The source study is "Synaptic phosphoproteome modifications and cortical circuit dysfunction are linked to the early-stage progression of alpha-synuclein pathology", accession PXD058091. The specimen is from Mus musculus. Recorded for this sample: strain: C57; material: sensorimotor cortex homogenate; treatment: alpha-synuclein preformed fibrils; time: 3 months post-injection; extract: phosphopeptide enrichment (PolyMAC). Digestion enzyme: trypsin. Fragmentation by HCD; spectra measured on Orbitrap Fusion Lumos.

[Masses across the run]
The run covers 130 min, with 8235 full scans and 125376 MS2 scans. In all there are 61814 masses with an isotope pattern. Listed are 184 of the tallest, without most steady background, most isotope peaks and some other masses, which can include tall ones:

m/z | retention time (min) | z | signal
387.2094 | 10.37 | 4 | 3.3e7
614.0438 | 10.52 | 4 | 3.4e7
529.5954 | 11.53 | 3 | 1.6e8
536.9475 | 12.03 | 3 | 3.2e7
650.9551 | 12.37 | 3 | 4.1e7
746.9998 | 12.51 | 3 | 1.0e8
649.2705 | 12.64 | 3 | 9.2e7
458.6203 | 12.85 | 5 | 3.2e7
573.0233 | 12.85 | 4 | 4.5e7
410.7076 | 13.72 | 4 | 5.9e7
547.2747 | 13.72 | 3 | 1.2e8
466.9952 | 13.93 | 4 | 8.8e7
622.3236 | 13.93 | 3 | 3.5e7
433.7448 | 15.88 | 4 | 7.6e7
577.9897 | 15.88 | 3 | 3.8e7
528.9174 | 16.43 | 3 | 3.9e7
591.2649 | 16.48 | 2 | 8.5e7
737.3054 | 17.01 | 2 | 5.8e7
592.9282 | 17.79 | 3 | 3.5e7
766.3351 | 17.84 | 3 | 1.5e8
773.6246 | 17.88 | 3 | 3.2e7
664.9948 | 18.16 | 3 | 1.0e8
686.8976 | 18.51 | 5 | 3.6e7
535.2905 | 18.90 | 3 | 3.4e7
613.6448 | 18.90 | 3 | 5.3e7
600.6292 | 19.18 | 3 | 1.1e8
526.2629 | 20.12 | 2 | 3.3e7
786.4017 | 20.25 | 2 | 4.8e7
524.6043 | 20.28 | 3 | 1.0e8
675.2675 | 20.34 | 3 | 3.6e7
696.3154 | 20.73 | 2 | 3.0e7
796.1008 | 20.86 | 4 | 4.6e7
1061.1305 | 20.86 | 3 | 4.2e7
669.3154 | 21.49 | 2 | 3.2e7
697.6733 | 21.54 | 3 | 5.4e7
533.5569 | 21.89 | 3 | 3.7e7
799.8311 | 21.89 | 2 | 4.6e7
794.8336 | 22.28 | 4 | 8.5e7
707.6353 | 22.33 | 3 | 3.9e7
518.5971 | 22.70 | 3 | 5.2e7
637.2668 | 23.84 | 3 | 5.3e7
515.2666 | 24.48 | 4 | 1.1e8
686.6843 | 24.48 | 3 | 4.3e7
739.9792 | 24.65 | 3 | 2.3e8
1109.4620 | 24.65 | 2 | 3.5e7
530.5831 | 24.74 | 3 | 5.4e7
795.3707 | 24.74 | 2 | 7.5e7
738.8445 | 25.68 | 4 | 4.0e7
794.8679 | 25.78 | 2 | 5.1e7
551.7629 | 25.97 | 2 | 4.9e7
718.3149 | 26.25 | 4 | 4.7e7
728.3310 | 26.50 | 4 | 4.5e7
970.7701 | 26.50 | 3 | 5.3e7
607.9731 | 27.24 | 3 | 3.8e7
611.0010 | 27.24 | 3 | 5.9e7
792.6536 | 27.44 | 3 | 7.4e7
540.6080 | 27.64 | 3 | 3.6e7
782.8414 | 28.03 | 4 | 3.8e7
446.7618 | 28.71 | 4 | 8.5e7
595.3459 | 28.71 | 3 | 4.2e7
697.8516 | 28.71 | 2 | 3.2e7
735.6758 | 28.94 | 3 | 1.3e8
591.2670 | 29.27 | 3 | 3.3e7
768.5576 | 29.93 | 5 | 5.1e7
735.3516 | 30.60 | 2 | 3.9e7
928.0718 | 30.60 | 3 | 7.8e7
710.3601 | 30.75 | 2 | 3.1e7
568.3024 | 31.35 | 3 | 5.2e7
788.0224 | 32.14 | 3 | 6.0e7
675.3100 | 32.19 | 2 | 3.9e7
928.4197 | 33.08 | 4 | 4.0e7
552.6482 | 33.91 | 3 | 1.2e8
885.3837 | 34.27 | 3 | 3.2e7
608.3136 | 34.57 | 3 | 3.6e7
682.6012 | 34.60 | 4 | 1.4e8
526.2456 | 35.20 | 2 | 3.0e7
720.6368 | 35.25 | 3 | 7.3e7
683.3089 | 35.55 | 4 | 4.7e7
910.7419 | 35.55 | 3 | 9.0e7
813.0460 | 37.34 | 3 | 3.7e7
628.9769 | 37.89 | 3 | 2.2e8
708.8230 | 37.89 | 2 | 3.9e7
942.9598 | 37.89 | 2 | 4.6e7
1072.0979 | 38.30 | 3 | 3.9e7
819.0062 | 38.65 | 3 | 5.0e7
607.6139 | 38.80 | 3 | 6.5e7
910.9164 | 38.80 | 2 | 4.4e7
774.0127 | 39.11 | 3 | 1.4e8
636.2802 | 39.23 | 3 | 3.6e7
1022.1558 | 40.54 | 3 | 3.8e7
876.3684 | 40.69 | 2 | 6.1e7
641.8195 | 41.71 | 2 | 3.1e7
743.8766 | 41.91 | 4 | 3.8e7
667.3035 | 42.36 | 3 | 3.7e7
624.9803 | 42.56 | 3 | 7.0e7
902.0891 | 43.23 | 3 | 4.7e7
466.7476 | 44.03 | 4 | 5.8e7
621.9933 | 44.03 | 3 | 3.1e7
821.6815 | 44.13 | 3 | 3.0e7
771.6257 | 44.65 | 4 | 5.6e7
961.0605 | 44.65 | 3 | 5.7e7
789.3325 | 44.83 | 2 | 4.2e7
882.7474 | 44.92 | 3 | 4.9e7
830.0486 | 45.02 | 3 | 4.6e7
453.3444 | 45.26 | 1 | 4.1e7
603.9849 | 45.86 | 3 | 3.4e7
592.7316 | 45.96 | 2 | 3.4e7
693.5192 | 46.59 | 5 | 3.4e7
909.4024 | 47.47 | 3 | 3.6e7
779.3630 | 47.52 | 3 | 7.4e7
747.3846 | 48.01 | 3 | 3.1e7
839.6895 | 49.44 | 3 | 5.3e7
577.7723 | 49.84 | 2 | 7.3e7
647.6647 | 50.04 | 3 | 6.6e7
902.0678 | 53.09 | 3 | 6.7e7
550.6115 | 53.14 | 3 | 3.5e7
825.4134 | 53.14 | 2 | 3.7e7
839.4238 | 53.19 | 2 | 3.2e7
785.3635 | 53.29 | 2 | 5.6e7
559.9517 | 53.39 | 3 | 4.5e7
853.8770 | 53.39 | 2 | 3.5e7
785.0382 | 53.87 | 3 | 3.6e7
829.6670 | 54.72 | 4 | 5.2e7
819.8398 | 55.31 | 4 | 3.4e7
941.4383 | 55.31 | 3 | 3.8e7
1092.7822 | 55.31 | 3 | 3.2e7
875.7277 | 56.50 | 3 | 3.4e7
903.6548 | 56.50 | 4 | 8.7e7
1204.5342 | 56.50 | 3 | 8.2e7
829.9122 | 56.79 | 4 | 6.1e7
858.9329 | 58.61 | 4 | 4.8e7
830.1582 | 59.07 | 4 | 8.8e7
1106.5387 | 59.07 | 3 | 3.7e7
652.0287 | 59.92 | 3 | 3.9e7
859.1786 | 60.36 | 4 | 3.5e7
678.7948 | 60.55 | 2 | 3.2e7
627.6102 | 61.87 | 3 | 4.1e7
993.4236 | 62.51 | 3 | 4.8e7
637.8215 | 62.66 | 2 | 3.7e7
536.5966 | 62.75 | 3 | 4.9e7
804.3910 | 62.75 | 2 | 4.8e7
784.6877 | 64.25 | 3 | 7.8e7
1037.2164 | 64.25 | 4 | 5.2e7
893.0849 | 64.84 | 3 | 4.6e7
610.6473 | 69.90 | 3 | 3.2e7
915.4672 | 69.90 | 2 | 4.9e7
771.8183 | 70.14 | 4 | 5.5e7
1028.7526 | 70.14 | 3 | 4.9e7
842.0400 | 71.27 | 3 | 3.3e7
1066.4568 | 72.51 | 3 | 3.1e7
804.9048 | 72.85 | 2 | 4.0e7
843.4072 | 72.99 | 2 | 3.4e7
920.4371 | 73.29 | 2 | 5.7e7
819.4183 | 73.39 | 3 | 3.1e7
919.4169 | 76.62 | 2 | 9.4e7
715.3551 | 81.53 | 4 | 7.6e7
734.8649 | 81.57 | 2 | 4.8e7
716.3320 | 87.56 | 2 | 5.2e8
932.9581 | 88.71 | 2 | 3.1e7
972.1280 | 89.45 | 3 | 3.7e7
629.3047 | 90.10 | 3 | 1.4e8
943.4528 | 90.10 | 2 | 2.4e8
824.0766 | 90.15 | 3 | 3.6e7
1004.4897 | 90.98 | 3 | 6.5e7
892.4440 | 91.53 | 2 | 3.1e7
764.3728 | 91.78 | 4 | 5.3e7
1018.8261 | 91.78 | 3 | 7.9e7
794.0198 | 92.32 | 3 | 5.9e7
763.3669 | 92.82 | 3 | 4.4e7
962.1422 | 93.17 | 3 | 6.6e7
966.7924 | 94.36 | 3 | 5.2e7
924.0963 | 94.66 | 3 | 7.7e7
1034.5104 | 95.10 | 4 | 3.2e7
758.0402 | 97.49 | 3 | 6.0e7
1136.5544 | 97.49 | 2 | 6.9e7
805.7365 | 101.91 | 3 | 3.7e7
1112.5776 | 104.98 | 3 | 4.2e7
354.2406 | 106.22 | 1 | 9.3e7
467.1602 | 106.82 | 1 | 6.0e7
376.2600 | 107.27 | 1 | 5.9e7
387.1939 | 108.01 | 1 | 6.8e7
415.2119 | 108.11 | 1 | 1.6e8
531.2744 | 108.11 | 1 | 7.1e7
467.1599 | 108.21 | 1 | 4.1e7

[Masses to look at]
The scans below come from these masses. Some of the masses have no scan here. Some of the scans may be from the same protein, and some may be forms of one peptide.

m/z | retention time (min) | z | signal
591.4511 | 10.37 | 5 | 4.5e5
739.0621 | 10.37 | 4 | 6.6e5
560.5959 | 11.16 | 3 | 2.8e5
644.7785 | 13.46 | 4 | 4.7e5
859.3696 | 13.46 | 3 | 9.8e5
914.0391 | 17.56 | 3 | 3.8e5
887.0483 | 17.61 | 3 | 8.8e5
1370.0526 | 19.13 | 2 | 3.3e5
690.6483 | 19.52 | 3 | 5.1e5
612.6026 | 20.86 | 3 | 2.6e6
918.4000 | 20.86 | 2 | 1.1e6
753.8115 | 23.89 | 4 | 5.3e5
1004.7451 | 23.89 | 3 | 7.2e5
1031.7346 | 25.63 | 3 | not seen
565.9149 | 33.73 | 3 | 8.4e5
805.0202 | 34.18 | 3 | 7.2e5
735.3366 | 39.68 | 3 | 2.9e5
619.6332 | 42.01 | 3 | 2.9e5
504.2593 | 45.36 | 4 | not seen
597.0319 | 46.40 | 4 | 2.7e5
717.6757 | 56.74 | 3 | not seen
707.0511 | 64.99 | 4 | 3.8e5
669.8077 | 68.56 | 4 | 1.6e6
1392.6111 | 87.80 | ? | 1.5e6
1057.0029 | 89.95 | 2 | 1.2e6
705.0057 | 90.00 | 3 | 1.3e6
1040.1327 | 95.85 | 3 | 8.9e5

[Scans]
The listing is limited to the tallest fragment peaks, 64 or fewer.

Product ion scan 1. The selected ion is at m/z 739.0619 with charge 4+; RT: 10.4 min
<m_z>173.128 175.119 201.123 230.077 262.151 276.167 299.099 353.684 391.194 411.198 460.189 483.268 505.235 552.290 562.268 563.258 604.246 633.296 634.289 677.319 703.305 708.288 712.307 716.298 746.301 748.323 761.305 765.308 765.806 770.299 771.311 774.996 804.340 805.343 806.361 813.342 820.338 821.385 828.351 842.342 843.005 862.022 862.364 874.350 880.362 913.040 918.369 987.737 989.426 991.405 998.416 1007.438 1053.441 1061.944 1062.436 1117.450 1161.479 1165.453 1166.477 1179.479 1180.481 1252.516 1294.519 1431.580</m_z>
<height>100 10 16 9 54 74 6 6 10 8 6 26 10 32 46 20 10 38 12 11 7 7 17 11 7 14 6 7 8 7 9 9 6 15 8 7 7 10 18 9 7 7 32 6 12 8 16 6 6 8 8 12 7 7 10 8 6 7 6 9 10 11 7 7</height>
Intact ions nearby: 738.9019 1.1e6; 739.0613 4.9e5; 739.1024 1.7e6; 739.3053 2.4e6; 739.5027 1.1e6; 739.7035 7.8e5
Peak annotations: y1 +R at 175.119 | y2 +S at 262.151 | y6 at 677.319 | y7 +E at 806.361 | y9 +SN at 1007.438 | y11 +GD at 1179.479 | y12 +N[Deamidated] at 1294.519 | y13 +H at 1431.580 | y13++ at 716.298 | y19++ at 1062.436 | y21+++ +AQ at 774.996 | y22+++ +D at 813.342 | y23+++ +S at 842.342 | y25+++ +GG at 880.362 | y26+++ +N at 918.369 | b2 +SL at 201.123 | y9-H2O at 989.426 | y11-H2O at 1161.479 | y14-H2O++ at 771.311 | y15-NH3++ at 820.338 | y19-H2O++ at 1053.441 | y20-H2O++ at 1117.450 | b5-H2O at 411.198 | a2 at 173.128 | y11 iso1 at 1180.481
Match: SLNGGSDAQESNHPQHN[Deamidated]GDSNEDGKDSR
Confidence in the match: weak, 60%
Could also be: SLN[Deamidated]GGSDAQESNHPQHNGDSNEDGKDSR (very weak, 15%); SLNGGSDAQESNHPQHNGDSNEDGKDSR via the M+1 peak (very weak, 10%); SLNGGSDAQESN[Deamidated]HPQHNGDSNEDGKDSR (very weak, 10%)
Protein: PC4 and SFRS1-interacting protein (Psip1, Q99JF8)

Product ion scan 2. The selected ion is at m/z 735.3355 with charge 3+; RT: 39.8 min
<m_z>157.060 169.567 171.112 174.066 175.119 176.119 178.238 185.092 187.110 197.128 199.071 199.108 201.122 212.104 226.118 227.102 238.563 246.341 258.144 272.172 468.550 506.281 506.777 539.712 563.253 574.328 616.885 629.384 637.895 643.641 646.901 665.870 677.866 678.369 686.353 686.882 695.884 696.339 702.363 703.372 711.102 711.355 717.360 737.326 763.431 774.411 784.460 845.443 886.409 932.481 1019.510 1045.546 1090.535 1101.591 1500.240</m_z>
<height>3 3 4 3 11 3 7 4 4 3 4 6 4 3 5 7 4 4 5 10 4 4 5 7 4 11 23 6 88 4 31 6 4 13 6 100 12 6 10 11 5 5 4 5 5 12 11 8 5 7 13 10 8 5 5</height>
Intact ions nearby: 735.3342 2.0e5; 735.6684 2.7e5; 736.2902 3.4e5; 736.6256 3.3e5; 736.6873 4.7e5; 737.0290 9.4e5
Peak annotations: y1 +R at 175.119 | y5 at 574.328 | y6 +E at 703.372 | y7 +A at 774.411 | y8 +A at 845.443 | y9 +S at 932.481 | y10 +S at 1019.510 | y11 +A at 1090.535 | y6-NH3 at 686.353
Match: QGS[Phospho]ATSAASATTASSAAEGTLQR
Confidence in the match: very weak, 25%
Could also be: QGSATS[Phospho]AASATTASSAAEGTLQR (very weak, 20%); QGSATSAAS[Phospho]ATTASSAAEGTLQR (very weak, 15%); QGSAT[Phospho]SAASATTASSAAEGTLQR (very weak, 15%); another sequence or form (very weak, 25%)
Protein: Dual specificity protein phosphatase 15 (Dusp15, Q8R4V2), if the peptide is right

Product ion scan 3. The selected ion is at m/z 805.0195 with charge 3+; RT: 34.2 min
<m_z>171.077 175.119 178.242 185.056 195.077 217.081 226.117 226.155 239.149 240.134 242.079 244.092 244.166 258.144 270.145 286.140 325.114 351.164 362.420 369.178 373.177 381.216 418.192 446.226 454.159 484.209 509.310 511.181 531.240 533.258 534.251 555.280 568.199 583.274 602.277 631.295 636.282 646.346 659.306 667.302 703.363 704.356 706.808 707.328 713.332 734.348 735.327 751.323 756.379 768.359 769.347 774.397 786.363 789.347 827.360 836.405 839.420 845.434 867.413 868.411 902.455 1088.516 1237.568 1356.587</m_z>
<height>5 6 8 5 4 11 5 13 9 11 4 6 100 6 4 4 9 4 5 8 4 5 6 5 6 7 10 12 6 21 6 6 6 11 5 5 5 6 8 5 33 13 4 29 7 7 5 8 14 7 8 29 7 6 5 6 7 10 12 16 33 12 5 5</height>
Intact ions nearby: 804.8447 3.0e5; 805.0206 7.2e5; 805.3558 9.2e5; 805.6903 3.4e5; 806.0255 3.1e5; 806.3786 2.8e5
Peak annotations: y2 +PK at 244.166 | y4 +SD at 446.226 | y5 +S at 533.258 | y6 +L at 646.346 | y7 +G at 703.363 | y8 +A at 774.397 | y9 +A at 845.434 | y10 +G at 902.455 | y12 +GE at 1088.516 | y13++ +D at 602.277 | b7 at 786.363 | y2-H2O at 226.155 | y8-H2O at 756.379 | b2-H2O at 239.149 | b2-NH3 at 240.134 | b3-NH3 at 369.178 | b4-NH3 at 484.209 | b5-NH3 at 583.274 | b7-H2O at 768.359 | b7-NH3 at 769.347 | b8-H2O at 867.413 | b8-NH3 at 868.411 | internal GEG at 244.092 | internal KE at 258.144 | internal VEG at 286.140
Match: QKEDVEGVGTS[Phospho]DGEGAAGLSSDPK
Confidence in the match: weak, 60%
Could also be: QKEDVEGVGT[Phospho]SDGEGAAGLSSDPK (very weak, 30%)
Protein: Anaphase-promoting complex subunit CDC26 (Cdc26, Q99JP4)

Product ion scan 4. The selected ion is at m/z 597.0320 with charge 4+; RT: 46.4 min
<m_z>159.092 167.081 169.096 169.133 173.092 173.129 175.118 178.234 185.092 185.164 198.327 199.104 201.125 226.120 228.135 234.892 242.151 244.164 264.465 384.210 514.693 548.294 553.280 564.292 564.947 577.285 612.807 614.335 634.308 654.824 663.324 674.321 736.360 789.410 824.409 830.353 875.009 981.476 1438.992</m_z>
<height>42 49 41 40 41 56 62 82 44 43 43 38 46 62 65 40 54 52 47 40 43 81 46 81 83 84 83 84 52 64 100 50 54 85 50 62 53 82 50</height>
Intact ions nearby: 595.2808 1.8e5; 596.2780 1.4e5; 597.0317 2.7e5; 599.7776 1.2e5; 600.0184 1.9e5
Peak annotations: y2 +PK at 244.164 | y9 at 981.476 | y11++ +AT at 577.285 | y12++ +A at 612.807 | y13++ +T at 663.324 | b2 +QV at 228.135 | b8 at 830.353 | y13-H3PO4++ at 614.335
Match: QVDTEEAGMVTAATASNVKAS[Phospho]PK
Confidence in the match: weak, 60%
Could also be: QVDTEEAGMVTAATAS[Phospho]NVKASPK (very weak, 20%); QVDTEEAGMVTAAT[Phospho]ASNVKASPK (very weak, 10%)
Protein: PC4 and SFRS1-interacting protein (Psip1, Q99JF8)

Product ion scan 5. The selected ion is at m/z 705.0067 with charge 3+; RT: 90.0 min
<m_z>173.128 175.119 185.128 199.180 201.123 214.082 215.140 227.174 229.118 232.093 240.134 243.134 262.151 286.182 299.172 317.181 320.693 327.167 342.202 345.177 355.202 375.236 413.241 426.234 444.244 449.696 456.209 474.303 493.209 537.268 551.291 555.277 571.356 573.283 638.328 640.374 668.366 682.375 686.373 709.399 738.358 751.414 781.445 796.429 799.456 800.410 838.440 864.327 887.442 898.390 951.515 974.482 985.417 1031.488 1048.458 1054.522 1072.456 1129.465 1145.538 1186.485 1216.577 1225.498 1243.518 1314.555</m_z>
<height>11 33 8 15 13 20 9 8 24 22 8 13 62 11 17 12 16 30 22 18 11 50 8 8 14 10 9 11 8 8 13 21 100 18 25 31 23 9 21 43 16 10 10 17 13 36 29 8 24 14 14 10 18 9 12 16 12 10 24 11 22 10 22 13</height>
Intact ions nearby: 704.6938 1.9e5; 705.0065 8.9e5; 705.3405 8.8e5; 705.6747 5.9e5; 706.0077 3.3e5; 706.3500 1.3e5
Peak annotations: y1 +R at 175.119 | y2 +S at 262.151 | y3 +L at 375.236 | y4 +V at 474.303 | y5 +P at 571.356 | y5++ at 286.182 | y6 +S[Phospho] at 738.358 | y7 +C[Carbamidomethyl] at 898.390 | y7++ at 449.696 | y8 +S at 985.417 | y8++ at 493.209 | y9 +S at 1072.456 | y10 +G at 1129.465 | y11 +G at 1186.485 | y12 +G at 1243.518 | y13 +A at 1314.555 | b3 +SGS at 232.093 | b4 +I at 345.177 | b5 +V at 444.244 | b6 +E at 573.283 | b7 +L at 686.373 | b8 +L at 799.456 | y6-H3PO4 at 640.374 | y6-H3PO4++ at 320.693 | y7-H3PO4 at 800.410 | y8-H3PO4 at 887.442 | y9-H3PO4 at 974.482 | y10-H3PO4 at 1031.488 | y12-H3PO4 at 1145.538 | y12-H2O at 1225.498 | y13-H3PO4 at 1216.577 | b3-H2O at 214.082 | b4-H2O at 327.167 | b5-H2O at 426.234 | b6-H2O at 555.277 | b7-H2O at 668.366 | b8-H2O at 781.445 | a4 at 317.181 | internal SI-CO at 173.128 | internal LA at 185.128 | internal LL-CO at 199.180 | internal SI at 201.123 | internal EL-CO at 215.140 | internal LL at 227.174 | internal VE at 229.118 | internal EL at 243.134 | internal LAGG at 299.172 | internal IVE at 342.202
Match: SGSIVELLAGGGSSC[Carbamidomethyl]S[Phospho]PVLSR
Confidence in the match: very strong, 99%
Could also be: none
Protein: Huntingtin (Htt, P42859)

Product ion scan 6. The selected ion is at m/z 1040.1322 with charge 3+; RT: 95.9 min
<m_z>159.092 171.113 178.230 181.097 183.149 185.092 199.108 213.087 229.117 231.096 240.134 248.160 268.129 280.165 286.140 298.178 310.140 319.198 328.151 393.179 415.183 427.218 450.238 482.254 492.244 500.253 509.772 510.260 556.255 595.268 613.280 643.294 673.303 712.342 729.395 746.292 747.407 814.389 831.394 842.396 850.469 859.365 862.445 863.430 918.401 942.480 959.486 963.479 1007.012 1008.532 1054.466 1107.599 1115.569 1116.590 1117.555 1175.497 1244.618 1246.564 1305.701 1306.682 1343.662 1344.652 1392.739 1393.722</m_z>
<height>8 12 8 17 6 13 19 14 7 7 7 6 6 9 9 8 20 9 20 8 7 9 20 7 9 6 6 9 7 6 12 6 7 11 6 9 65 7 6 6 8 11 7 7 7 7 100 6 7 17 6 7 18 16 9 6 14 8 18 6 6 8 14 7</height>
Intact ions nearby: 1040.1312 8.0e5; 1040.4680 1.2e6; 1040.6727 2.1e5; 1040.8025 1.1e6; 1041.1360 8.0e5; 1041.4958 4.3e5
Peak annotations: y2 +TK at 248.160 | y3 +A at 319.198 | y4 +M at 450.238 | y7 +PTV at 747.407 | y9 +PD at 959.486 | y11 +GV at 1115.569 | y12 +E at 1244.618 | y7-H2O at 729.395 | b6-H3PO4 at 746.292 | b7-H3PO4 at 859.365 | internal SPT-H2O at 268.129 | internal PTV-H2O at 280.165 | internal SPT at 286.140 | internal PTV at 298.178 | internal PDP at 310.140 | internal PTE at 328.151 | internal SPTE at 415.183 | internal PTEV at 427.218 | internal PTVMA at 500.253 | internal PTEVEG at 613.280 | immonium W at 159.092
Match: WNS[Phospho]NDFIDAFASPTEVEGVPDPTVMATK
Confidence in the match: weak, 50%
Could also be: WNSNDFIDAFAS[Phospho]PTEVEGVPDPTVMATK (very weak, 35%); another sequence or form (very weak, 15%)
Protein: Membrane-associated phosphatidylinositol transfer protein 1 (Pitpnm1, O35954)

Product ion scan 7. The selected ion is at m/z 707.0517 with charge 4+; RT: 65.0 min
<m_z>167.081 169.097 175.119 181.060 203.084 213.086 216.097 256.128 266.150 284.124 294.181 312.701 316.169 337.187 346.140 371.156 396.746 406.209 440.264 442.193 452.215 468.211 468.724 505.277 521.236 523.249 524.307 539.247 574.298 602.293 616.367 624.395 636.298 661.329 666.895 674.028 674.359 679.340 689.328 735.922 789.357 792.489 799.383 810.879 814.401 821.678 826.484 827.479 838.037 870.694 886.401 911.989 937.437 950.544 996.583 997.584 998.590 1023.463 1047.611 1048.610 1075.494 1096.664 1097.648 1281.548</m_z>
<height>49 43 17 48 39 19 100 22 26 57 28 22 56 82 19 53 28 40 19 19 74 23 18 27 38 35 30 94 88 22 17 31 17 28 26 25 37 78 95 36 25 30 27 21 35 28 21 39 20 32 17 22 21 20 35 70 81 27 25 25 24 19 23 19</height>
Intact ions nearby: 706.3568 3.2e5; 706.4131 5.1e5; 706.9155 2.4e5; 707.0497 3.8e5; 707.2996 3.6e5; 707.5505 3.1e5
Peak annotations: y2 +FK at 294.181 | y6 at 799.383 | y7++ +H at 468.724 | y8 +S at 1023.463 | y10 +EE at 1281.548 | y13++ +PLE at 810.879 | y20+++ at 821.678 | y21+++ +F at 870.694 | b2 +SQ at 216.097 | b3-NH3 at 346.140
Match: SQFSESESRS[Phospho]PLEEESHSTWMFK
Confidence in the match: weak, 40%
Could also be: SQFSES[Phospho]ESRSPLEEESHSTWMFK (very weak, 15%); SQFS[Phospho]ESESRSPLEEESHSTWMFK (very weak, 15%); SQFSESES[Phospho]RSPLEEESHSTWMFK (very weak, 15%)
Protein: RIKEN cDNA 2900026A02 gene (2900026A02Rik, A0A1B0GR85)

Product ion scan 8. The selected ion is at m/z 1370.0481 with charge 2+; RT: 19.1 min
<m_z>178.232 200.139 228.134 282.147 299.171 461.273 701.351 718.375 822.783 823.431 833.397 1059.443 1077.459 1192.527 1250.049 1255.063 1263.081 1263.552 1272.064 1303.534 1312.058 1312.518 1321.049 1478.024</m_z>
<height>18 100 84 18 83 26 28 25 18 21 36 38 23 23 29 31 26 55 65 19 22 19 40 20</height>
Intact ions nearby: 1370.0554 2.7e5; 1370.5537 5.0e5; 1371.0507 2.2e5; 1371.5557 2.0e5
Peak annotations: y4 at 461.273 | y6 +QE at 718.375 | y7 +D at 833.397 | y9 +ED at 1077.459 | b2 +NL at 228.134 | b3 +A at 299.171 | y6-NH3 at 701.351 | y9-H2O at 1059.443 | y11-H2O at 1303.534 | b3-NH3 at 282.147 | a2 at 200.139 | precursor-H3PO4++ at 1321.049
Match: NLAKPGVTSTS[Phospho]DS[Phospho]EDEDDQEGEKK
Confidence in the match: very weak, 20%
Could also be: NLAKPGVTS[Phospho]TSDS[Phospho]EDEDDQEGEKK (very weak, 15%); NLAKPGVTS[Phospho]TS[Phospho]DSEDEDDQEGEKK (very weak, 10%); NLAKPGVTST[Phospho]SDS[Phospho]EDEDDQEGEKK (very weak, 10%); another sequence or form (weak, 45%)
Protein: PC4 and SFRS1-interacting protein (Psip1, Q99JF8), if the peptide is right

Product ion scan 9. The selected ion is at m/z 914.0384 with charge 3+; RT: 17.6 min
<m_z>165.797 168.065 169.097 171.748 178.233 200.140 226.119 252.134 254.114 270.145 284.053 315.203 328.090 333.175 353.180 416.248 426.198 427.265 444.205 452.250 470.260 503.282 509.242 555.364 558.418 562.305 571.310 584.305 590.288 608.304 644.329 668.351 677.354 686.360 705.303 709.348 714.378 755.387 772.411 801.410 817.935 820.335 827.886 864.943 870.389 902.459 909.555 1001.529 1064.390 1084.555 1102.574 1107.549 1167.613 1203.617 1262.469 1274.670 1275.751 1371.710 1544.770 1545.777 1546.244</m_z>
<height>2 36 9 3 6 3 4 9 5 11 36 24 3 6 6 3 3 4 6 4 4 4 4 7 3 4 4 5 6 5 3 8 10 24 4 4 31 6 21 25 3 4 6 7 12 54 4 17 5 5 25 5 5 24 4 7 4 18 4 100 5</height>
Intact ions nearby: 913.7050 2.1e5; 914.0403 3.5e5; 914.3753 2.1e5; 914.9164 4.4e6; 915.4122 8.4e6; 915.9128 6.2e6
Peak annotations: y3 +GEK at 333.175 | y5 +QE at 590.288 | y6 +D at 705.303 | y7 +D at 820.335 | y9 +DE at 1064.390 | b4 at 427.265 | b5 +K at 555.364 | b9 at 909.555 | y4-H2O at 444.205 | y11-H3PO4 at 1262.469 | b2-NH3 at 226.119
Match: KNLAKPGVTS[Phospho]TSDS[Phospho]EDEDDQEGEK via the M+1 peak
Confidence in the match: very weak, 35%
Could also be: KNLAKPGVTSTS[Phospho]DS[Phospho]EDEDDQEGEK via the M+1 peak (very weak, 25%); KNLAKPGVTST[Phospho]SDS[Phospho]EDEDDQEGEK via the M+1 peak (very weak, 15%); KNLAKPGVTS[Phospho]TS[Phospho]DSEDEDDQEGEK via the M+1 peak (very weak, 5%); another sequence or form (very weak, 20%)
Protein: PC4 and SFRS1-interacting protein (Psip1, Q99JF8), if the peptide is right

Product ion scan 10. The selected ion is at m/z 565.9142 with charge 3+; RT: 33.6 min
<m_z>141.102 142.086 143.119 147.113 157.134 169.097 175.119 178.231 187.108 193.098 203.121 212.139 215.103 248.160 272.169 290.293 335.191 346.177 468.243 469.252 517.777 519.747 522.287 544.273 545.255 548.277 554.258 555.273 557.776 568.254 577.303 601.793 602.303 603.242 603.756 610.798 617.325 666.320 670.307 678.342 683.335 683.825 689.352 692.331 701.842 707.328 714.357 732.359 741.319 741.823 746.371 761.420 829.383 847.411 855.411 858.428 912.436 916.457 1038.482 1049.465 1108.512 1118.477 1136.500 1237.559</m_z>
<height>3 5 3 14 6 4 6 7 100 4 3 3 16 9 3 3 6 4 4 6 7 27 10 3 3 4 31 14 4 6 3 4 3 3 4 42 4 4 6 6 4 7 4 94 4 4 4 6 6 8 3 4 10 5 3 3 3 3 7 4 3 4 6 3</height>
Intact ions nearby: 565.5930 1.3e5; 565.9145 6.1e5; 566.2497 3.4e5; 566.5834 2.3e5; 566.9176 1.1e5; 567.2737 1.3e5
Peak annotations: y1 +K at 147.113 | y2 +T at 248.160 | y3 +S at 335.191 | y5 +GY at 555.273 | y6 +D at 670.307 | y9 +PRD at 1038.482 | y9++ at 519.747 | y10++ +S[Phospho] at 603.242 | y12++ +YL at 741.319 | b2 +DV at 215.103 | y10-H3PO4++ at 554.258 | y11-H3PO4++ at 610.798 | y12-H3PO4++ at 692.331 | a2 at 187.108 | y12++ iso1 at 741.823
Match: DVYLS[Phospho]PRDDGYSTK
Confidence in the match: very strong, 99%
Could also be: none
Protein: RNA-binding motif protein, X chromosome (Rbmx, Q9WV02) (or a close relative)

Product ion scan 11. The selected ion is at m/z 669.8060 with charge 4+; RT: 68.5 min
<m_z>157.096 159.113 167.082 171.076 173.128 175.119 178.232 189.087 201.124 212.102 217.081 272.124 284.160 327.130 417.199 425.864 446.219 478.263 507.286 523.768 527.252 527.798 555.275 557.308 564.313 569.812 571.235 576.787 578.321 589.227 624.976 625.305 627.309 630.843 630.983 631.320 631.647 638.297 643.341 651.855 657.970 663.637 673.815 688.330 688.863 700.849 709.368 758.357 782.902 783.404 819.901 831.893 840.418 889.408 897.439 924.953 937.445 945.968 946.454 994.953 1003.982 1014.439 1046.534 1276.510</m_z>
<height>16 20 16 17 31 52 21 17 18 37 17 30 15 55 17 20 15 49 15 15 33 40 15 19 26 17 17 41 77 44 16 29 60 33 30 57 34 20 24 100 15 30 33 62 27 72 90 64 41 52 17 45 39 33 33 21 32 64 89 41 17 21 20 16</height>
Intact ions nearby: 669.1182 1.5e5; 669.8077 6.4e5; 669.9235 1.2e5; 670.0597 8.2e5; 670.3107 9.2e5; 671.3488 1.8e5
Peak annotations: y1 +R at 175.119 | y9++ at 527.252 | y10++ +V at 576.787 | y11++ +T at 627.309 | y12++ +F at 700.849 | y13++ +D at 758.357 | y14++ +F at 831.893 | y15++ +D at 889.408 | y17++ +PN at 994.953 | y17+++ at 663.637 | b2 +VG at 157.096 | b3 +D at 272.124 | b10 at 1014.439 | y9-H3PO4++ at 478.263 | y10-H3PO4++ at 527.798 | y11-H3PO4++ at 578.321 | y12-H3PO4++ at 651.855 | y13-H3PO4++ at 709.368 | y14-H3PO4++ at 782.902 | y15-H3PO4++ at 840.418 | y16-H3PO4++ at 897.439 | y17-H3PO4++ at 945.968 | b6-H2O at 555.275 | internal TS-H2O at 171.076 | internal SL-CO at 173.128 | internal TS at 189.087 | internal SL at 201.124 | internal PN at 212.102 | internal DT at 217.081 | internal DPN at 327.130 | internal DTSL at 417.199 | internal PNDFD at 589.227 | y14-H3PO4++ iso1 at 783.404
Match: VGDTSLDPNDFDFTVTGRGS[Phospho]PSRR
Confidence in the match: weak, 55%
Could also be: VGDTSLDPNDFDFTVT[Phospho]GRGSPSRR (very weak, 35%); VGDTSLDPNDFDFTVTGRGSPS[Phospho]RR (very weak, 10%)
Protein: Methyl-CpG-binding protein 2 (Mecp2, Q9Z2D6)

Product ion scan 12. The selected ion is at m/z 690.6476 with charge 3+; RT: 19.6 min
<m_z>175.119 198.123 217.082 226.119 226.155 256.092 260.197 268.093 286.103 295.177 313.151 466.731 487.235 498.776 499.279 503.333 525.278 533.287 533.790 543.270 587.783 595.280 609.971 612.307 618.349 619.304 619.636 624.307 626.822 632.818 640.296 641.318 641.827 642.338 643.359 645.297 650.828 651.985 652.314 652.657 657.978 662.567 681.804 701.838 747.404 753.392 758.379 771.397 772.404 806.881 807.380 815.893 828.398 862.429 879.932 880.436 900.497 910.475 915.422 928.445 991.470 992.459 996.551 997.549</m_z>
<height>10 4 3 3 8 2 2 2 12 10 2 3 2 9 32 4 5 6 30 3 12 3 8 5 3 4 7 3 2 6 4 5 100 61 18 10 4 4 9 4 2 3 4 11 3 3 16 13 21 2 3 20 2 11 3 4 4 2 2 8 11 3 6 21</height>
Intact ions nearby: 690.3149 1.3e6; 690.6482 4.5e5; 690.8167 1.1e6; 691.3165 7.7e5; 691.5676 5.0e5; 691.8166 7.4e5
Peak annotations: y1 +R at 175.119 | y7++ at 466.731 | y9++ +NQ at 587.783 | y10++ +D at 645.297 | y11++ +L at 701.838 | y12++ +L at 758.379 | y13++ +D at 815.893 | y14++ +K at 879.932 | y6-NH3 at 828.398 | y7-NH3 at 915.422 | y13-H2O++ at 806.881 | y13-NH3++ at 807.380 | y14++ iso1 at 880.436
Match: GSS[Phospho]KDLLDNQSQEEQRR
Confidence in the match: weak, 50%
Could also be: GS[Phospho]SKDLLDNQSQEEQRR (weak, 45%)
Protein: Eukaryotic translation initiation factor 4 gamma 3 (Eif4g3, Q80XI3)

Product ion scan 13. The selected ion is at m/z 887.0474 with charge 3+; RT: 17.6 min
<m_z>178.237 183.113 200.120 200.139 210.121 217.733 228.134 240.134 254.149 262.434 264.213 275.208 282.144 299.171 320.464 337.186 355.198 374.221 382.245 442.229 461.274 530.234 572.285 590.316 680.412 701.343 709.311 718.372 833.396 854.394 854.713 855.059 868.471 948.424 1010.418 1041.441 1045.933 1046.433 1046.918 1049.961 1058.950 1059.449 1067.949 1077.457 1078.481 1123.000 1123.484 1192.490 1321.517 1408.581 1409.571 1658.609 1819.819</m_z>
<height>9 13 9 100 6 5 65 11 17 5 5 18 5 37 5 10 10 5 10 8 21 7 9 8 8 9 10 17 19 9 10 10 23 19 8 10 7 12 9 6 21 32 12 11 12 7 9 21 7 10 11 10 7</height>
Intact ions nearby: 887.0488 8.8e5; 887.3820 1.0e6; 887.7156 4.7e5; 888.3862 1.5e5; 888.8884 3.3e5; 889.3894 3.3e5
Peak annotations: y2 +KK at 275.208 | y4 +GE at 461.274 | y5 +E at 590.316 | y6 +Q at 718.372 | y7 +D at 833.396 | y8 +D at 948.424 | y9 +E at 1077.457 | y10 +D at 1192.490 | y11 +E at 1321.517 | y12 +S at 1408.581 | b2 +NL at 228.134 | b3 +A at 299.171 | b7 at 680.412 | y6-NH3 at 701.343 | y9-H2O at 1059.449 | y9-H2O++ at 530.234 | y20-H3PO4++ at 1067.949 | b2-H2O at 210.121 | b3-NH3 at 282.144 | b5-NH3++ at 254.149 | a2 at 200.139 | precursor-H3PO4+++ at 854.394 | internal PGVT at 355.198 | internal KPGV at 382.245
Match: NLAKPGVTS[Phospho]TSDSEDEDDQEGEKK
Confidence in the match: very weak, 30%
Could also be: NLAKPGVTSTS[Phospho]DSEDEDDQEGEKK (very weak, 25%); NLAKPGVT[Phospho]STSDSEDEDDQEGEKK (very weak, 20%); NLAKPGVTST[Phospho]SDSEDEDDQEGEKK (very weak, 15%)
Protein: PC4 and SFRS1-interacting protein (Psip1, Q99JF8)

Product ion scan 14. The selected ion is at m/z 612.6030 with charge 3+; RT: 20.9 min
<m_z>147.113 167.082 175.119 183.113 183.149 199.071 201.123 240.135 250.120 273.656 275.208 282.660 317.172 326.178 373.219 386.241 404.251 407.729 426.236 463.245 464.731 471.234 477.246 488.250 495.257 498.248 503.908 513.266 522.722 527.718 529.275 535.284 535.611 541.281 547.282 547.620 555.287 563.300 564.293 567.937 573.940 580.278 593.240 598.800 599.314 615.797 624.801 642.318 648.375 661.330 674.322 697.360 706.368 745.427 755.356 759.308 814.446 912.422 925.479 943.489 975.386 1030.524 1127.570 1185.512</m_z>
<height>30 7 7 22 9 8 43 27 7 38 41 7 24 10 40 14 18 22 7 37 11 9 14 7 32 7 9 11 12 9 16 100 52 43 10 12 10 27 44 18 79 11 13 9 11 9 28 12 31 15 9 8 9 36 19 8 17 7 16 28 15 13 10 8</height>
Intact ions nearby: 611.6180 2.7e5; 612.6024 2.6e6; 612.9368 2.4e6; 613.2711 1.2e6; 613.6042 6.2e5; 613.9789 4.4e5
Peak annotations: y1 +K at 147.113 | y2 +K at 275.208 | y3 +E at 404.251 | y5 +LM at 648.375 | y6 +P at 745.427 | y6++ at 373.219 | y7 +S[Phospho] at 912.422 | y3-H2O at 386.241 | y7-H3PO4 at 814.446 | y7-H3PO4++ at 407.729 | y8-H3PO4 at 943.489 | y9-H3PO4 at 1030.524 | y10-H3PO4 at 1127.570 | y10-H3PO4++ at 564.293 | y13-H3PO4++ at 755.356 | b4-H2O at 426.236 | b5-H3PO4 at 513.266 | a2 at 201.123
Match: EVKSS[Phospho]PSES[Phospho]PLMEKK
Confidence in the match: weak, 60%
Could also be: EVKS[Phospho]SPSES[Phospho]PLMEKK (very weak, 35%)
Protein: Sodium-dependent phosphate transporter 1 (Slc20a1, Q61609)

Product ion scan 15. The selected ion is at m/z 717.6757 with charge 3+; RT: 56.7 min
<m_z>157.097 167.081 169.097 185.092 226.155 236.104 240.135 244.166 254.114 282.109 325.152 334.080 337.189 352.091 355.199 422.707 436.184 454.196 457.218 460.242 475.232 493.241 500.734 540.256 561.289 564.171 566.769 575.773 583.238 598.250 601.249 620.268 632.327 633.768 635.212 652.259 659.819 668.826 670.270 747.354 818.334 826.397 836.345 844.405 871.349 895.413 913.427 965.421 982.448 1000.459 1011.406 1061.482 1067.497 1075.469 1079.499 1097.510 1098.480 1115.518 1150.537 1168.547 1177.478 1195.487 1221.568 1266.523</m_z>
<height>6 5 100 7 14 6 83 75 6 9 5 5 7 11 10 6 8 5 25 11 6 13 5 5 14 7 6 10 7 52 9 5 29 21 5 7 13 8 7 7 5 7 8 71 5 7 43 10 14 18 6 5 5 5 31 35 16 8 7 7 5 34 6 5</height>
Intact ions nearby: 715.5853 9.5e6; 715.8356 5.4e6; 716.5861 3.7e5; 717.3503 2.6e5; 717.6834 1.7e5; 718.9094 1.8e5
Peak annotations: b8 at 818.334
Match: GDGDLSC[Carbamidomethyl]INGDIEVRKSC[Carbamidomethyl]R
Confidence in the match: very weak, 30%
Could also be: another sequence or form (moderate, 70%)

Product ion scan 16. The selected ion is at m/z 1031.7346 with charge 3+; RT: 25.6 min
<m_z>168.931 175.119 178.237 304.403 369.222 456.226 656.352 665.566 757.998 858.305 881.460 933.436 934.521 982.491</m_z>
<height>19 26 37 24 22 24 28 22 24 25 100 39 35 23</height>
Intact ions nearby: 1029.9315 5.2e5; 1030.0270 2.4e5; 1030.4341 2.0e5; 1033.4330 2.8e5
Peak annotations: y1 +R at 175.119 | y4 +HSG at 456.226 | y6 +SL at 656.352 | y8 +PQ at 881.460
Match: EMQDKAES[Phospho]ES[Phospho]DGQAEETADPQSLHSGR via the M+1 peak
Confidence in the match: very weak, 25%
Could also be: EMQDKAESES[Phospho]DGQAEET[Phospho]ADPQSLHSGR via the M+1 peak (very weak, 20%); EMQDKAES[Phospho]ESDGQAEET[Phospho]ADPQSLHSGR via the M+1 peak (very weak, 15%); another sequence or form (weak, 40%)
Protein: Eukaryotic translation initiation factor 4 gamma 3 (Eif4g3, Q80XI3), if the peptide is right

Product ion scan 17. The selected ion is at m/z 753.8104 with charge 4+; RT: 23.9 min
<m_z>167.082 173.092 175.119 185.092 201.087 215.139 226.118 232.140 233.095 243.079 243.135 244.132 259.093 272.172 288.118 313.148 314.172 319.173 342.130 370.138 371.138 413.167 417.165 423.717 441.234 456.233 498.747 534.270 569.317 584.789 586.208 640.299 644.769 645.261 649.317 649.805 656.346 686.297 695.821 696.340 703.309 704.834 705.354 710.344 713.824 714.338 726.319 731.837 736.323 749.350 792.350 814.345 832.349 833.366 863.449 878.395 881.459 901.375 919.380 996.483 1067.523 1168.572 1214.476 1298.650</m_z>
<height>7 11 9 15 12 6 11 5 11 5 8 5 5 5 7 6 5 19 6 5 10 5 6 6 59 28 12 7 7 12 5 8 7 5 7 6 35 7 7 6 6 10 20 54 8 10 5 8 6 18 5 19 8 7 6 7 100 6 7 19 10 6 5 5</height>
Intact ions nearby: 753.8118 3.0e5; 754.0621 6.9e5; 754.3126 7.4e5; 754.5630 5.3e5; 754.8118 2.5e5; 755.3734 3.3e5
Peak annotations: y1 +R at 175.119 | y2 +G at 232.140 | y3 +S at 319.173 | y4 +H at 456.233 | y5 +L at 569.317 | y6 +S at 656.346 | y8 +PQ at 881.459 | y8++ at 441.234 | y9 +D at 996.483 | y9++ at 498.747 | y10 +A at 1067.523 | y10++ at 534.270 | y11 +T at 1168.572 | y11++ at 584.789 | y12++ +E at 649.317 | y13++ +E at 713.824 | y14++ +A at 749.350 | b6 at 703.309 | b7 +E at 832.349 | b8 +S at 919.380 | y8-H2O at 863.449 | y12-H2O++ at 640.299 | y13-H2O++ at 704.834 | y16-NH3++ at 833.366 | b2-H2O at 243.079 | b3-H2O at 371.138 | b7-H2O at 814.345 | b8-H2O at 901.375 | a2 at 233.095 | internal TA at 173.092 | internal AE at 201.087 | internal PQ at 226.118 | internal DK at 244.132 | internal EE at 259.093 | internal AES at 288.118 | internal PQS at 313.148 | internal AESE at 417.165
Match: EMQDKAESES[Phospho]DGQAEETADPQSLHSGR
Confidence in the match: strong, 85%
Could also be: EMQDKAES[Phospho]ESDGQAEETADPQSLHSGR (very weak, 10%)
Protein: Eukaryotic translation initiation factor 4 gamma 3 (Eif4g3, Q80XI3)

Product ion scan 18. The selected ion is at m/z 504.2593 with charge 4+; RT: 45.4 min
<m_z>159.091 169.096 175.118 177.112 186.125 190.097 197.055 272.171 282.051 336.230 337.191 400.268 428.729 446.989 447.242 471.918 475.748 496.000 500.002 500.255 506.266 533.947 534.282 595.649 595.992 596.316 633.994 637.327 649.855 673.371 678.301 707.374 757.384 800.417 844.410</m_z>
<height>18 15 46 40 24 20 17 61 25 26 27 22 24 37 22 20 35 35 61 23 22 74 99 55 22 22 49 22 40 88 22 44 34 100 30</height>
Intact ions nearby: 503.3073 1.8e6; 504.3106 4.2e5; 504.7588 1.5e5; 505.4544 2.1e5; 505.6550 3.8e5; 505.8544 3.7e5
Peak annotations: y1 +R at 175.118 | y2 +P at 272.171 | y3 +K at 400.268 | y5 +C[Carbamidomethyl]I at 673.371 | y5++ at 337.191 | y10++ at 649.855 | y11++ +D at 707.374 | y11+++ at 471.918 | y12++ +W at 800.417 | y12+++ at 533.947 | y14+++ +GK at 595.649 | y14++++ at 446.989 | y15+++ +N[Deamidated] at 633.994 | y15++++ at 475.748 | precursor-NH3++++ at 500.002 | internal GK at 186.125 | immonium W at 159.091 | y14++++ iso1 at 447.242 | precursor-NH3++++ iso1 at 500.255 | y12+++ iso1 at 534.282
Match: NN[Deamidated]GKWDRPQIMC[Carbamidomethyl]IKPR
Confidence in the match: moderate, 75%
Could also be: N[Deamidated]NGKWDRPQIMC[Carbamidomethyl]IKPR (very weak, 15%)
Protein: Neurocan core protein (Ncan, P55066)

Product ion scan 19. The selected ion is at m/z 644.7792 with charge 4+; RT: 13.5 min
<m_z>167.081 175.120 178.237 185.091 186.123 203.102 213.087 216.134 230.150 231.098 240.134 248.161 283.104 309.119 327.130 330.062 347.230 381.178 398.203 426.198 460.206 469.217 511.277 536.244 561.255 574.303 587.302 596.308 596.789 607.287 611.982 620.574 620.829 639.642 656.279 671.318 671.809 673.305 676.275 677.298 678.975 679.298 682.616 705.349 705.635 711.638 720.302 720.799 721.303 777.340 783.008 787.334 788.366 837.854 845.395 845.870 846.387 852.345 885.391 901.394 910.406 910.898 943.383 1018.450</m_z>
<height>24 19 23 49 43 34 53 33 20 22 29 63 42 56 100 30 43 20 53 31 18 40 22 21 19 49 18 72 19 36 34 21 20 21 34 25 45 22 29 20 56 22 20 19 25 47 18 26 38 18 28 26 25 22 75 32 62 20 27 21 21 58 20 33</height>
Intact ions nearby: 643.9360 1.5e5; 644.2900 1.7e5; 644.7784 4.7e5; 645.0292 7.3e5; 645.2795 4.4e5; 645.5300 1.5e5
Peak annotations: y2 +TK at 248.161 | y3 +V at 347.230 | y6 +NED at 705.349 | y8 +AS[Phospho] at 943.383 | y9++ +K at 536.244 | y17+++ at 682.616 | y18+++ +S at 711.638 | b2 +ET at 231.098 | b7 at 788.366 | y2-H2O at 230.150 | y8-H3PO4 at 845.395 | y11-H2O++ at 656.279 | y12-H2O++ at 720.302 | y12-NH3++ at 720.799 | y15-H3PO4++ at 845.870 | y16-H3PO4++ at 910.406 | b2-H2O at 213.087 | b3-H2O at 327.130 | b4-H2O at 426.198 | b8-H2O at 885.391 | a2 at 203.102 | internal SKED at 460.206 | y12-NH3++ iso1 at 721.303
Match: ETNVSKEDTDQEEKAS[Phospho]NEDVTK
Confidence in the match: strong, 90%
Could also be: none
Protein: PC4 and SFRS1-interacting protein (Psip1, Q99JF8)

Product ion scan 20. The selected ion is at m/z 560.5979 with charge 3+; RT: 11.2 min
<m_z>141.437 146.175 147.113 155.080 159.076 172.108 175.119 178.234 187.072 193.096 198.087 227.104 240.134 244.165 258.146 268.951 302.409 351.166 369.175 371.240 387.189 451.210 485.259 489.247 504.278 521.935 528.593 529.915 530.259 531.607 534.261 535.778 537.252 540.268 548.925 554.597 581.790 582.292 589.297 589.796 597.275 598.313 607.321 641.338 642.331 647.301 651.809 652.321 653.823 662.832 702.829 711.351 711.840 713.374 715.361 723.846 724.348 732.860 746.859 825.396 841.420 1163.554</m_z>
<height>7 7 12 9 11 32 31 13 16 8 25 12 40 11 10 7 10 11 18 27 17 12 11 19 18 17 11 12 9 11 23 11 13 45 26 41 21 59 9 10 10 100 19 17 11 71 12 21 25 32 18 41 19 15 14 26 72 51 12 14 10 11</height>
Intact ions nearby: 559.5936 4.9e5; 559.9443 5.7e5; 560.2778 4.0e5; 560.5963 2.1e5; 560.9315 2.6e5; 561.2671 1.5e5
Peak annotations: y1 +R at 175.119 | y3 +PV at 371.240 | y10++ at 534.261 | y12++ +PE at 647.301 | b2 +EK at 258.146 | b3 +E at 387.189 | y10-H3PO4++ at 485.259 | y12-H3PO4++ at 598.313 | y13-H3PO4++ at 662.832 | y13-H2O++ at 702.829 | b2-H2O at 240.134 | b3-H2O at 369.175 | precursor-H2O+++ at 554.597
Match: EKEPEAASSRGS[Phospho]PVR
Confidence in the match: weak, 55%
Could also be: EKEPEAAS[Phospho]SRGSPVR (very weak, 15%); EKEPEAASS[Phospho]RGSPVR (very weak, 10%); another sequence or form (very weak, 20%)
Protein: Ubiquitin carboxyl-terminal hydrolase 39 (Usp39, Q3TIX9), if the peptide is right

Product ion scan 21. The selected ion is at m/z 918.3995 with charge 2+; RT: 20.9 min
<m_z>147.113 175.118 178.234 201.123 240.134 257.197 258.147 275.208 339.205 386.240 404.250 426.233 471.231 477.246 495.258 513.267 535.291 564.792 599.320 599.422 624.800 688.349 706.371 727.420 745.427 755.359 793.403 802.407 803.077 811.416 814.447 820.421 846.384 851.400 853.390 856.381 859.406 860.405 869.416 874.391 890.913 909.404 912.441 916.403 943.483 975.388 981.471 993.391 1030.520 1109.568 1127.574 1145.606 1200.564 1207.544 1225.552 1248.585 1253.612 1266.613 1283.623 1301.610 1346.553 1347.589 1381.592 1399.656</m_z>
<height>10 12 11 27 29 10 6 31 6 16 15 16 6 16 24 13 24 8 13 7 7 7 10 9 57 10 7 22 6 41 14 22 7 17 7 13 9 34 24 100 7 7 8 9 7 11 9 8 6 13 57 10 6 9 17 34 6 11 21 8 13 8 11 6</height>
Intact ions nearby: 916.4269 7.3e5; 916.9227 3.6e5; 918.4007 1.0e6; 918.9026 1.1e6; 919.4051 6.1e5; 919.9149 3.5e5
Peak annotations: y1 +K at 147.113 | y2 +K at 275.208 | y3 +E at 404.250 | y4 +M at 535.291 | y6 +PL at 745.427 | y10 at 1225.552 | y2-H2O at 257.197 | y3-H2O at 386.240 | y6-H2O at 727.420 | y7-H3PO4 at 814.447 | y8-H3PO4 at 943.483 | y9-H3PO4 at 1030.520 | y10-H3PO4 at 1127.574 | y10-H2O at 1207.544 | y13-H3PO4++ at 755.359 | b3-H2O at 339.205 | b4-H2O at 426.233 | b5-H3PO4 at 513.267 | b9-H3PO4 at 993.391 | a2 at 201.123 | precursor-H3PO4++ at 869.416 | internal PLME at 471.231 | internal PLMEK at 599.320
Match: EVKSS[Phospho]PSES[Phospho]PLMEKK
Confidence in the match: moderate, 80%
Could also be: EVKS[Phospho]SPSES[Phospho]PLMEKK (very weak, 15%)
Protein: Sodium-dependent phosphate transporter 1 (Slc20a1, Q61609)

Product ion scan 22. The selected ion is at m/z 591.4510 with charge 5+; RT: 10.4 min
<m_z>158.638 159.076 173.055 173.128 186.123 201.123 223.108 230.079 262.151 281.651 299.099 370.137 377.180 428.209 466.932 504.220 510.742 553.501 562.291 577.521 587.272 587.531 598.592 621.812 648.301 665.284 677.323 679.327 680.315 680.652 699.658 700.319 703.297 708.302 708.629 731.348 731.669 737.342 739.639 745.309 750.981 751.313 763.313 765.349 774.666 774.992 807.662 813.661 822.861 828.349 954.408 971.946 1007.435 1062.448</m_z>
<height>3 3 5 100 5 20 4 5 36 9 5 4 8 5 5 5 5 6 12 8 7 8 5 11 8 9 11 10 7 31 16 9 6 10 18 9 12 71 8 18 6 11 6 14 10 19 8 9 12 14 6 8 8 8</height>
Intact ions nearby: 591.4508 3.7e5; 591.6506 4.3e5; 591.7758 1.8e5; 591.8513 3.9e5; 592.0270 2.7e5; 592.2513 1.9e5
Peak annotations: y2 +SR at 262.151 | y3 +D at 377.180 | y5 +GK at 562.291 | y5++ at 281.651 | y6 +D at 677.323 | y9 +SNE at 1007.435 | y9++ at 504.220 | y15++ at 828.349 | y18+++ +SNH at 665.284 | y19+++ +E at 708.302 | y20+++ +Q at 750.981 | y21+++ +A at 774.666 | b2 +SL at 201.123 | b8 at 703.297 | a2 at 173.128 | internal N[Deamidated]GG at 230.079 | y20+++ iso1 at 751.313
Match: SLN[Deamidated]GGSDAQESNHPQHNGDSNEDGKDSR
Confidence in the match: weak, 55%
Could also be: SLNGGSDAQESN[Deamidated]HPQHNGDSNEDGKDSR (very weak, 25%); another sequence or form (very weak, 20%)
Protein: PC4 and SFRS1-interacting protein (Psip1, Q99JF8), if the peptide is right

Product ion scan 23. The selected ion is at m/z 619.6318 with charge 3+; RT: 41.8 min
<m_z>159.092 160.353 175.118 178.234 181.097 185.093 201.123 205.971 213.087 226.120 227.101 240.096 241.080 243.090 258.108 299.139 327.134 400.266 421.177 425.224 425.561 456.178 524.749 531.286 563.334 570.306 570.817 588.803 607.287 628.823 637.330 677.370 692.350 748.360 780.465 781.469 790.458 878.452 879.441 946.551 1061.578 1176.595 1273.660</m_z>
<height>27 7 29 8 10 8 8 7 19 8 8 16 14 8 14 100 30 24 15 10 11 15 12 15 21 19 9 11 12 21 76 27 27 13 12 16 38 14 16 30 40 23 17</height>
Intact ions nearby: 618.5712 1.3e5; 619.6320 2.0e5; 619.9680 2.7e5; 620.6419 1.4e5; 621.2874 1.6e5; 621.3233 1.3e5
Peak annotations: y1 +R at 175.118 | y3 +PK at 400.266 | y4 +Y at 563.334 | y5 +N at 677.370 | y6 +L at 790.458 | y8 +GV at 946.551 | y9 +N[Deamidated] at 1061.578 | y9++ at 531.286 | y10 +D at 1176.595 | y10++ at 588.803 | y11 +P at 1273.660 | y11++ at 637.330 | b2 +YY at 327.134 | b3 +E at 456.178 | y11-NH3++ at 628.823 | y12-H2O++ at 692.350 | a2 at 299.139 | internal PD-CO at 185.093 | internal PD at 213.087 | internal QP at 226.120 | internal EQ-H2O at 240.096 | internal EQ at 258.108
Match: YYEQPDN[Deamidated]GVLNYPKR
Confidence in the match: very strong, 99%
Could also be: none
Protein: Sodium/potassium-transporting ATPase subunit beta-2 (Atp1b2, P14231)

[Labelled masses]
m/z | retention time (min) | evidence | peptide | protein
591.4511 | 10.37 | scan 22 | SLN[Deamidated]GGSDAQESNHPQHNGDSNEDGKDSR (uncertain) | Psip1, if the peptide is right
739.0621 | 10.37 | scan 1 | SLNGGSDAQESNHPQHN[Deamidated]GDSNEDGKDSR (modification uncertain) | Psip1
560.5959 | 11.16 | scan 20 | EKEPEAASSRGS[Phospho]PVR (uncertain) | Usp39, if the peptide is right
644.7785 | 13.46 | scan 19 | ETNVSKEDTDQEEKAS[Phospho]NEDVTK | Psip1
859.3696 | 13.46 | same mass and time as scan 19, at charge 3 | ETNVSKEDTDQEEKAS[Phospho]NEDVTK | Psip1
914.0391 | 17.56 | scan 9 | KNLAKPGVTS[Phospho]TSDS[Phospho]EDEDDQEGEK via the M+1 peak (only a guess) | Psip1, if the peptide is right
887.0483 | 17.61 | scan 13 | NLAKPGVTS[Phospho]TSDSEDEDDQEGEKK (site uncertain) | Psip1
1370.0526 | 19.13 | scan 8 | NLAKPGVTSTS[Phospho]DS[Phospho]EDEDDQEGEKK (only a guess) | Psip1, if the peptide is right
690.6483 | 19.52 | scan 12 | GSS[Phospho]KDLLDNQSQEEQRR (site uncertain) | Eif4g3
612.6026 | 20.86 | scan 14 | EVKSS[Phospho]PSES[Phospho]PLMEKK (site uncertain) | Slc20a1
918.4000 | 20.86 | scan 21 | EVKSS[Phospho]PSES[Phospho]PLMEKK (site uncertain) | Slc20a1
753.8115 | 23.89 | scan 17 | EMQDKAESES[Phospho]DGQAEETADPQSLHSGR (site uncertain) | Eif4g3
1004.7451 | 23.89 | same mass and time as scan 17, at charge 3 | EMQDKAESES[Phospho]DGQAEETADPQSLHSGR (site uncertain) | Eif4g3
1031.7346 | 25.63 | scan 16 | EMQDKAES[Phospho]ES[Phospho]DGQAEETADPQSLHSGR via the M+1 peak (only a guess) | Eif4g3, if the peptide is right
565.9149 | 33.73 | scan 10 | DVYLS[Phospho]PRDDGYSTK | Rbmx (or a close relative)
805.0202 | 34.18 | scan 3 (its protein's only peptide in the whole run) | QKEDVEGVGTS[Phospho]DGEGAAGLSSDPK (site uncertain) | Cdc26 (rests on one peptide)
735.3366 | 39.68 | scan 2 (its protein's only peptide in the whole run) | QGS[Phospho]ATSAASATTASSAAEGTLQR (only a guess) | Dusp15, if the peptide is right (rests on one peptide)
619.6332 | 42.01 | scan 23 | YYEQPDN[Deamidated]GVLNYPKR | Atp1b2
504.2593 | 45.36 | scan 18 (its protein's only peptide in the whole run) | NN[Deamidated]GKWDRPQIMC[Carbamidomethyl]IKPR (uncertain) | Ncan (rests on one peptide)
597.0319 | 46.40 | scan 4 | QVDTEEAGMVTAATASNVKAS[Phospho]PK (site uncertain) | Psip1
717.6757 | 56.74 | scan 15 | GDGDLSC[Carbamidomethyl]INGDIEVRKSC[Carbamidomethyl]R (only a guess) | -
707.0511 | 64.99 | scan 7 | SQFSESESRS[Phospho]PLEEESHSTWMFK (site uncertain) | RIKEN cDNA 2900026A02 gene (A0A1B0GR85)
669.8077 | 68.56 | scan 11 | VGDTSLDPNDFDFTVTGRGS[Phospho]PSRR (site uncertain) | Mecp2
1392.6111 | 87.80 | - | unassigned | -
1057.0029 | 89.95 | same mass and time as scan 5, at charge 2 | SGSIVELLAGGGSSC[Carbamidomethyl]S[Phospho]PVLSR | Htt
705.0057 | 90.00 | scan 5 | SGSIVELLAGGGSSC[Carbamidomethyl]S[Phospho]PVLSR | Htt
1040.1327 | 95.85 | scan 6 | WNS[Phospho]NDFIDAFASPTEVEGVPDPTVMATK (site uncertain) | Pitpnm1

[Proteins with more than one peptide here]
- Scans 1, 4, 13 and 19: 4 peptides of PC4 and SFRS1-interacting protein (Psip1, Q99JF8). These scans cover residues 114-135, 156-178, 262-285 and 475-502 of its 528 residues. Scans 8, 9 and 22 may belong here too.
- Scans 12 and 17: 2 peptides of Eukaryotic translation initiation factor 4 gamma 3 (Eif4g3, Q80XI3). These scans cover residues 463-489 and 1149-1165 of its 1579 residues. Scan 16 may belong here too.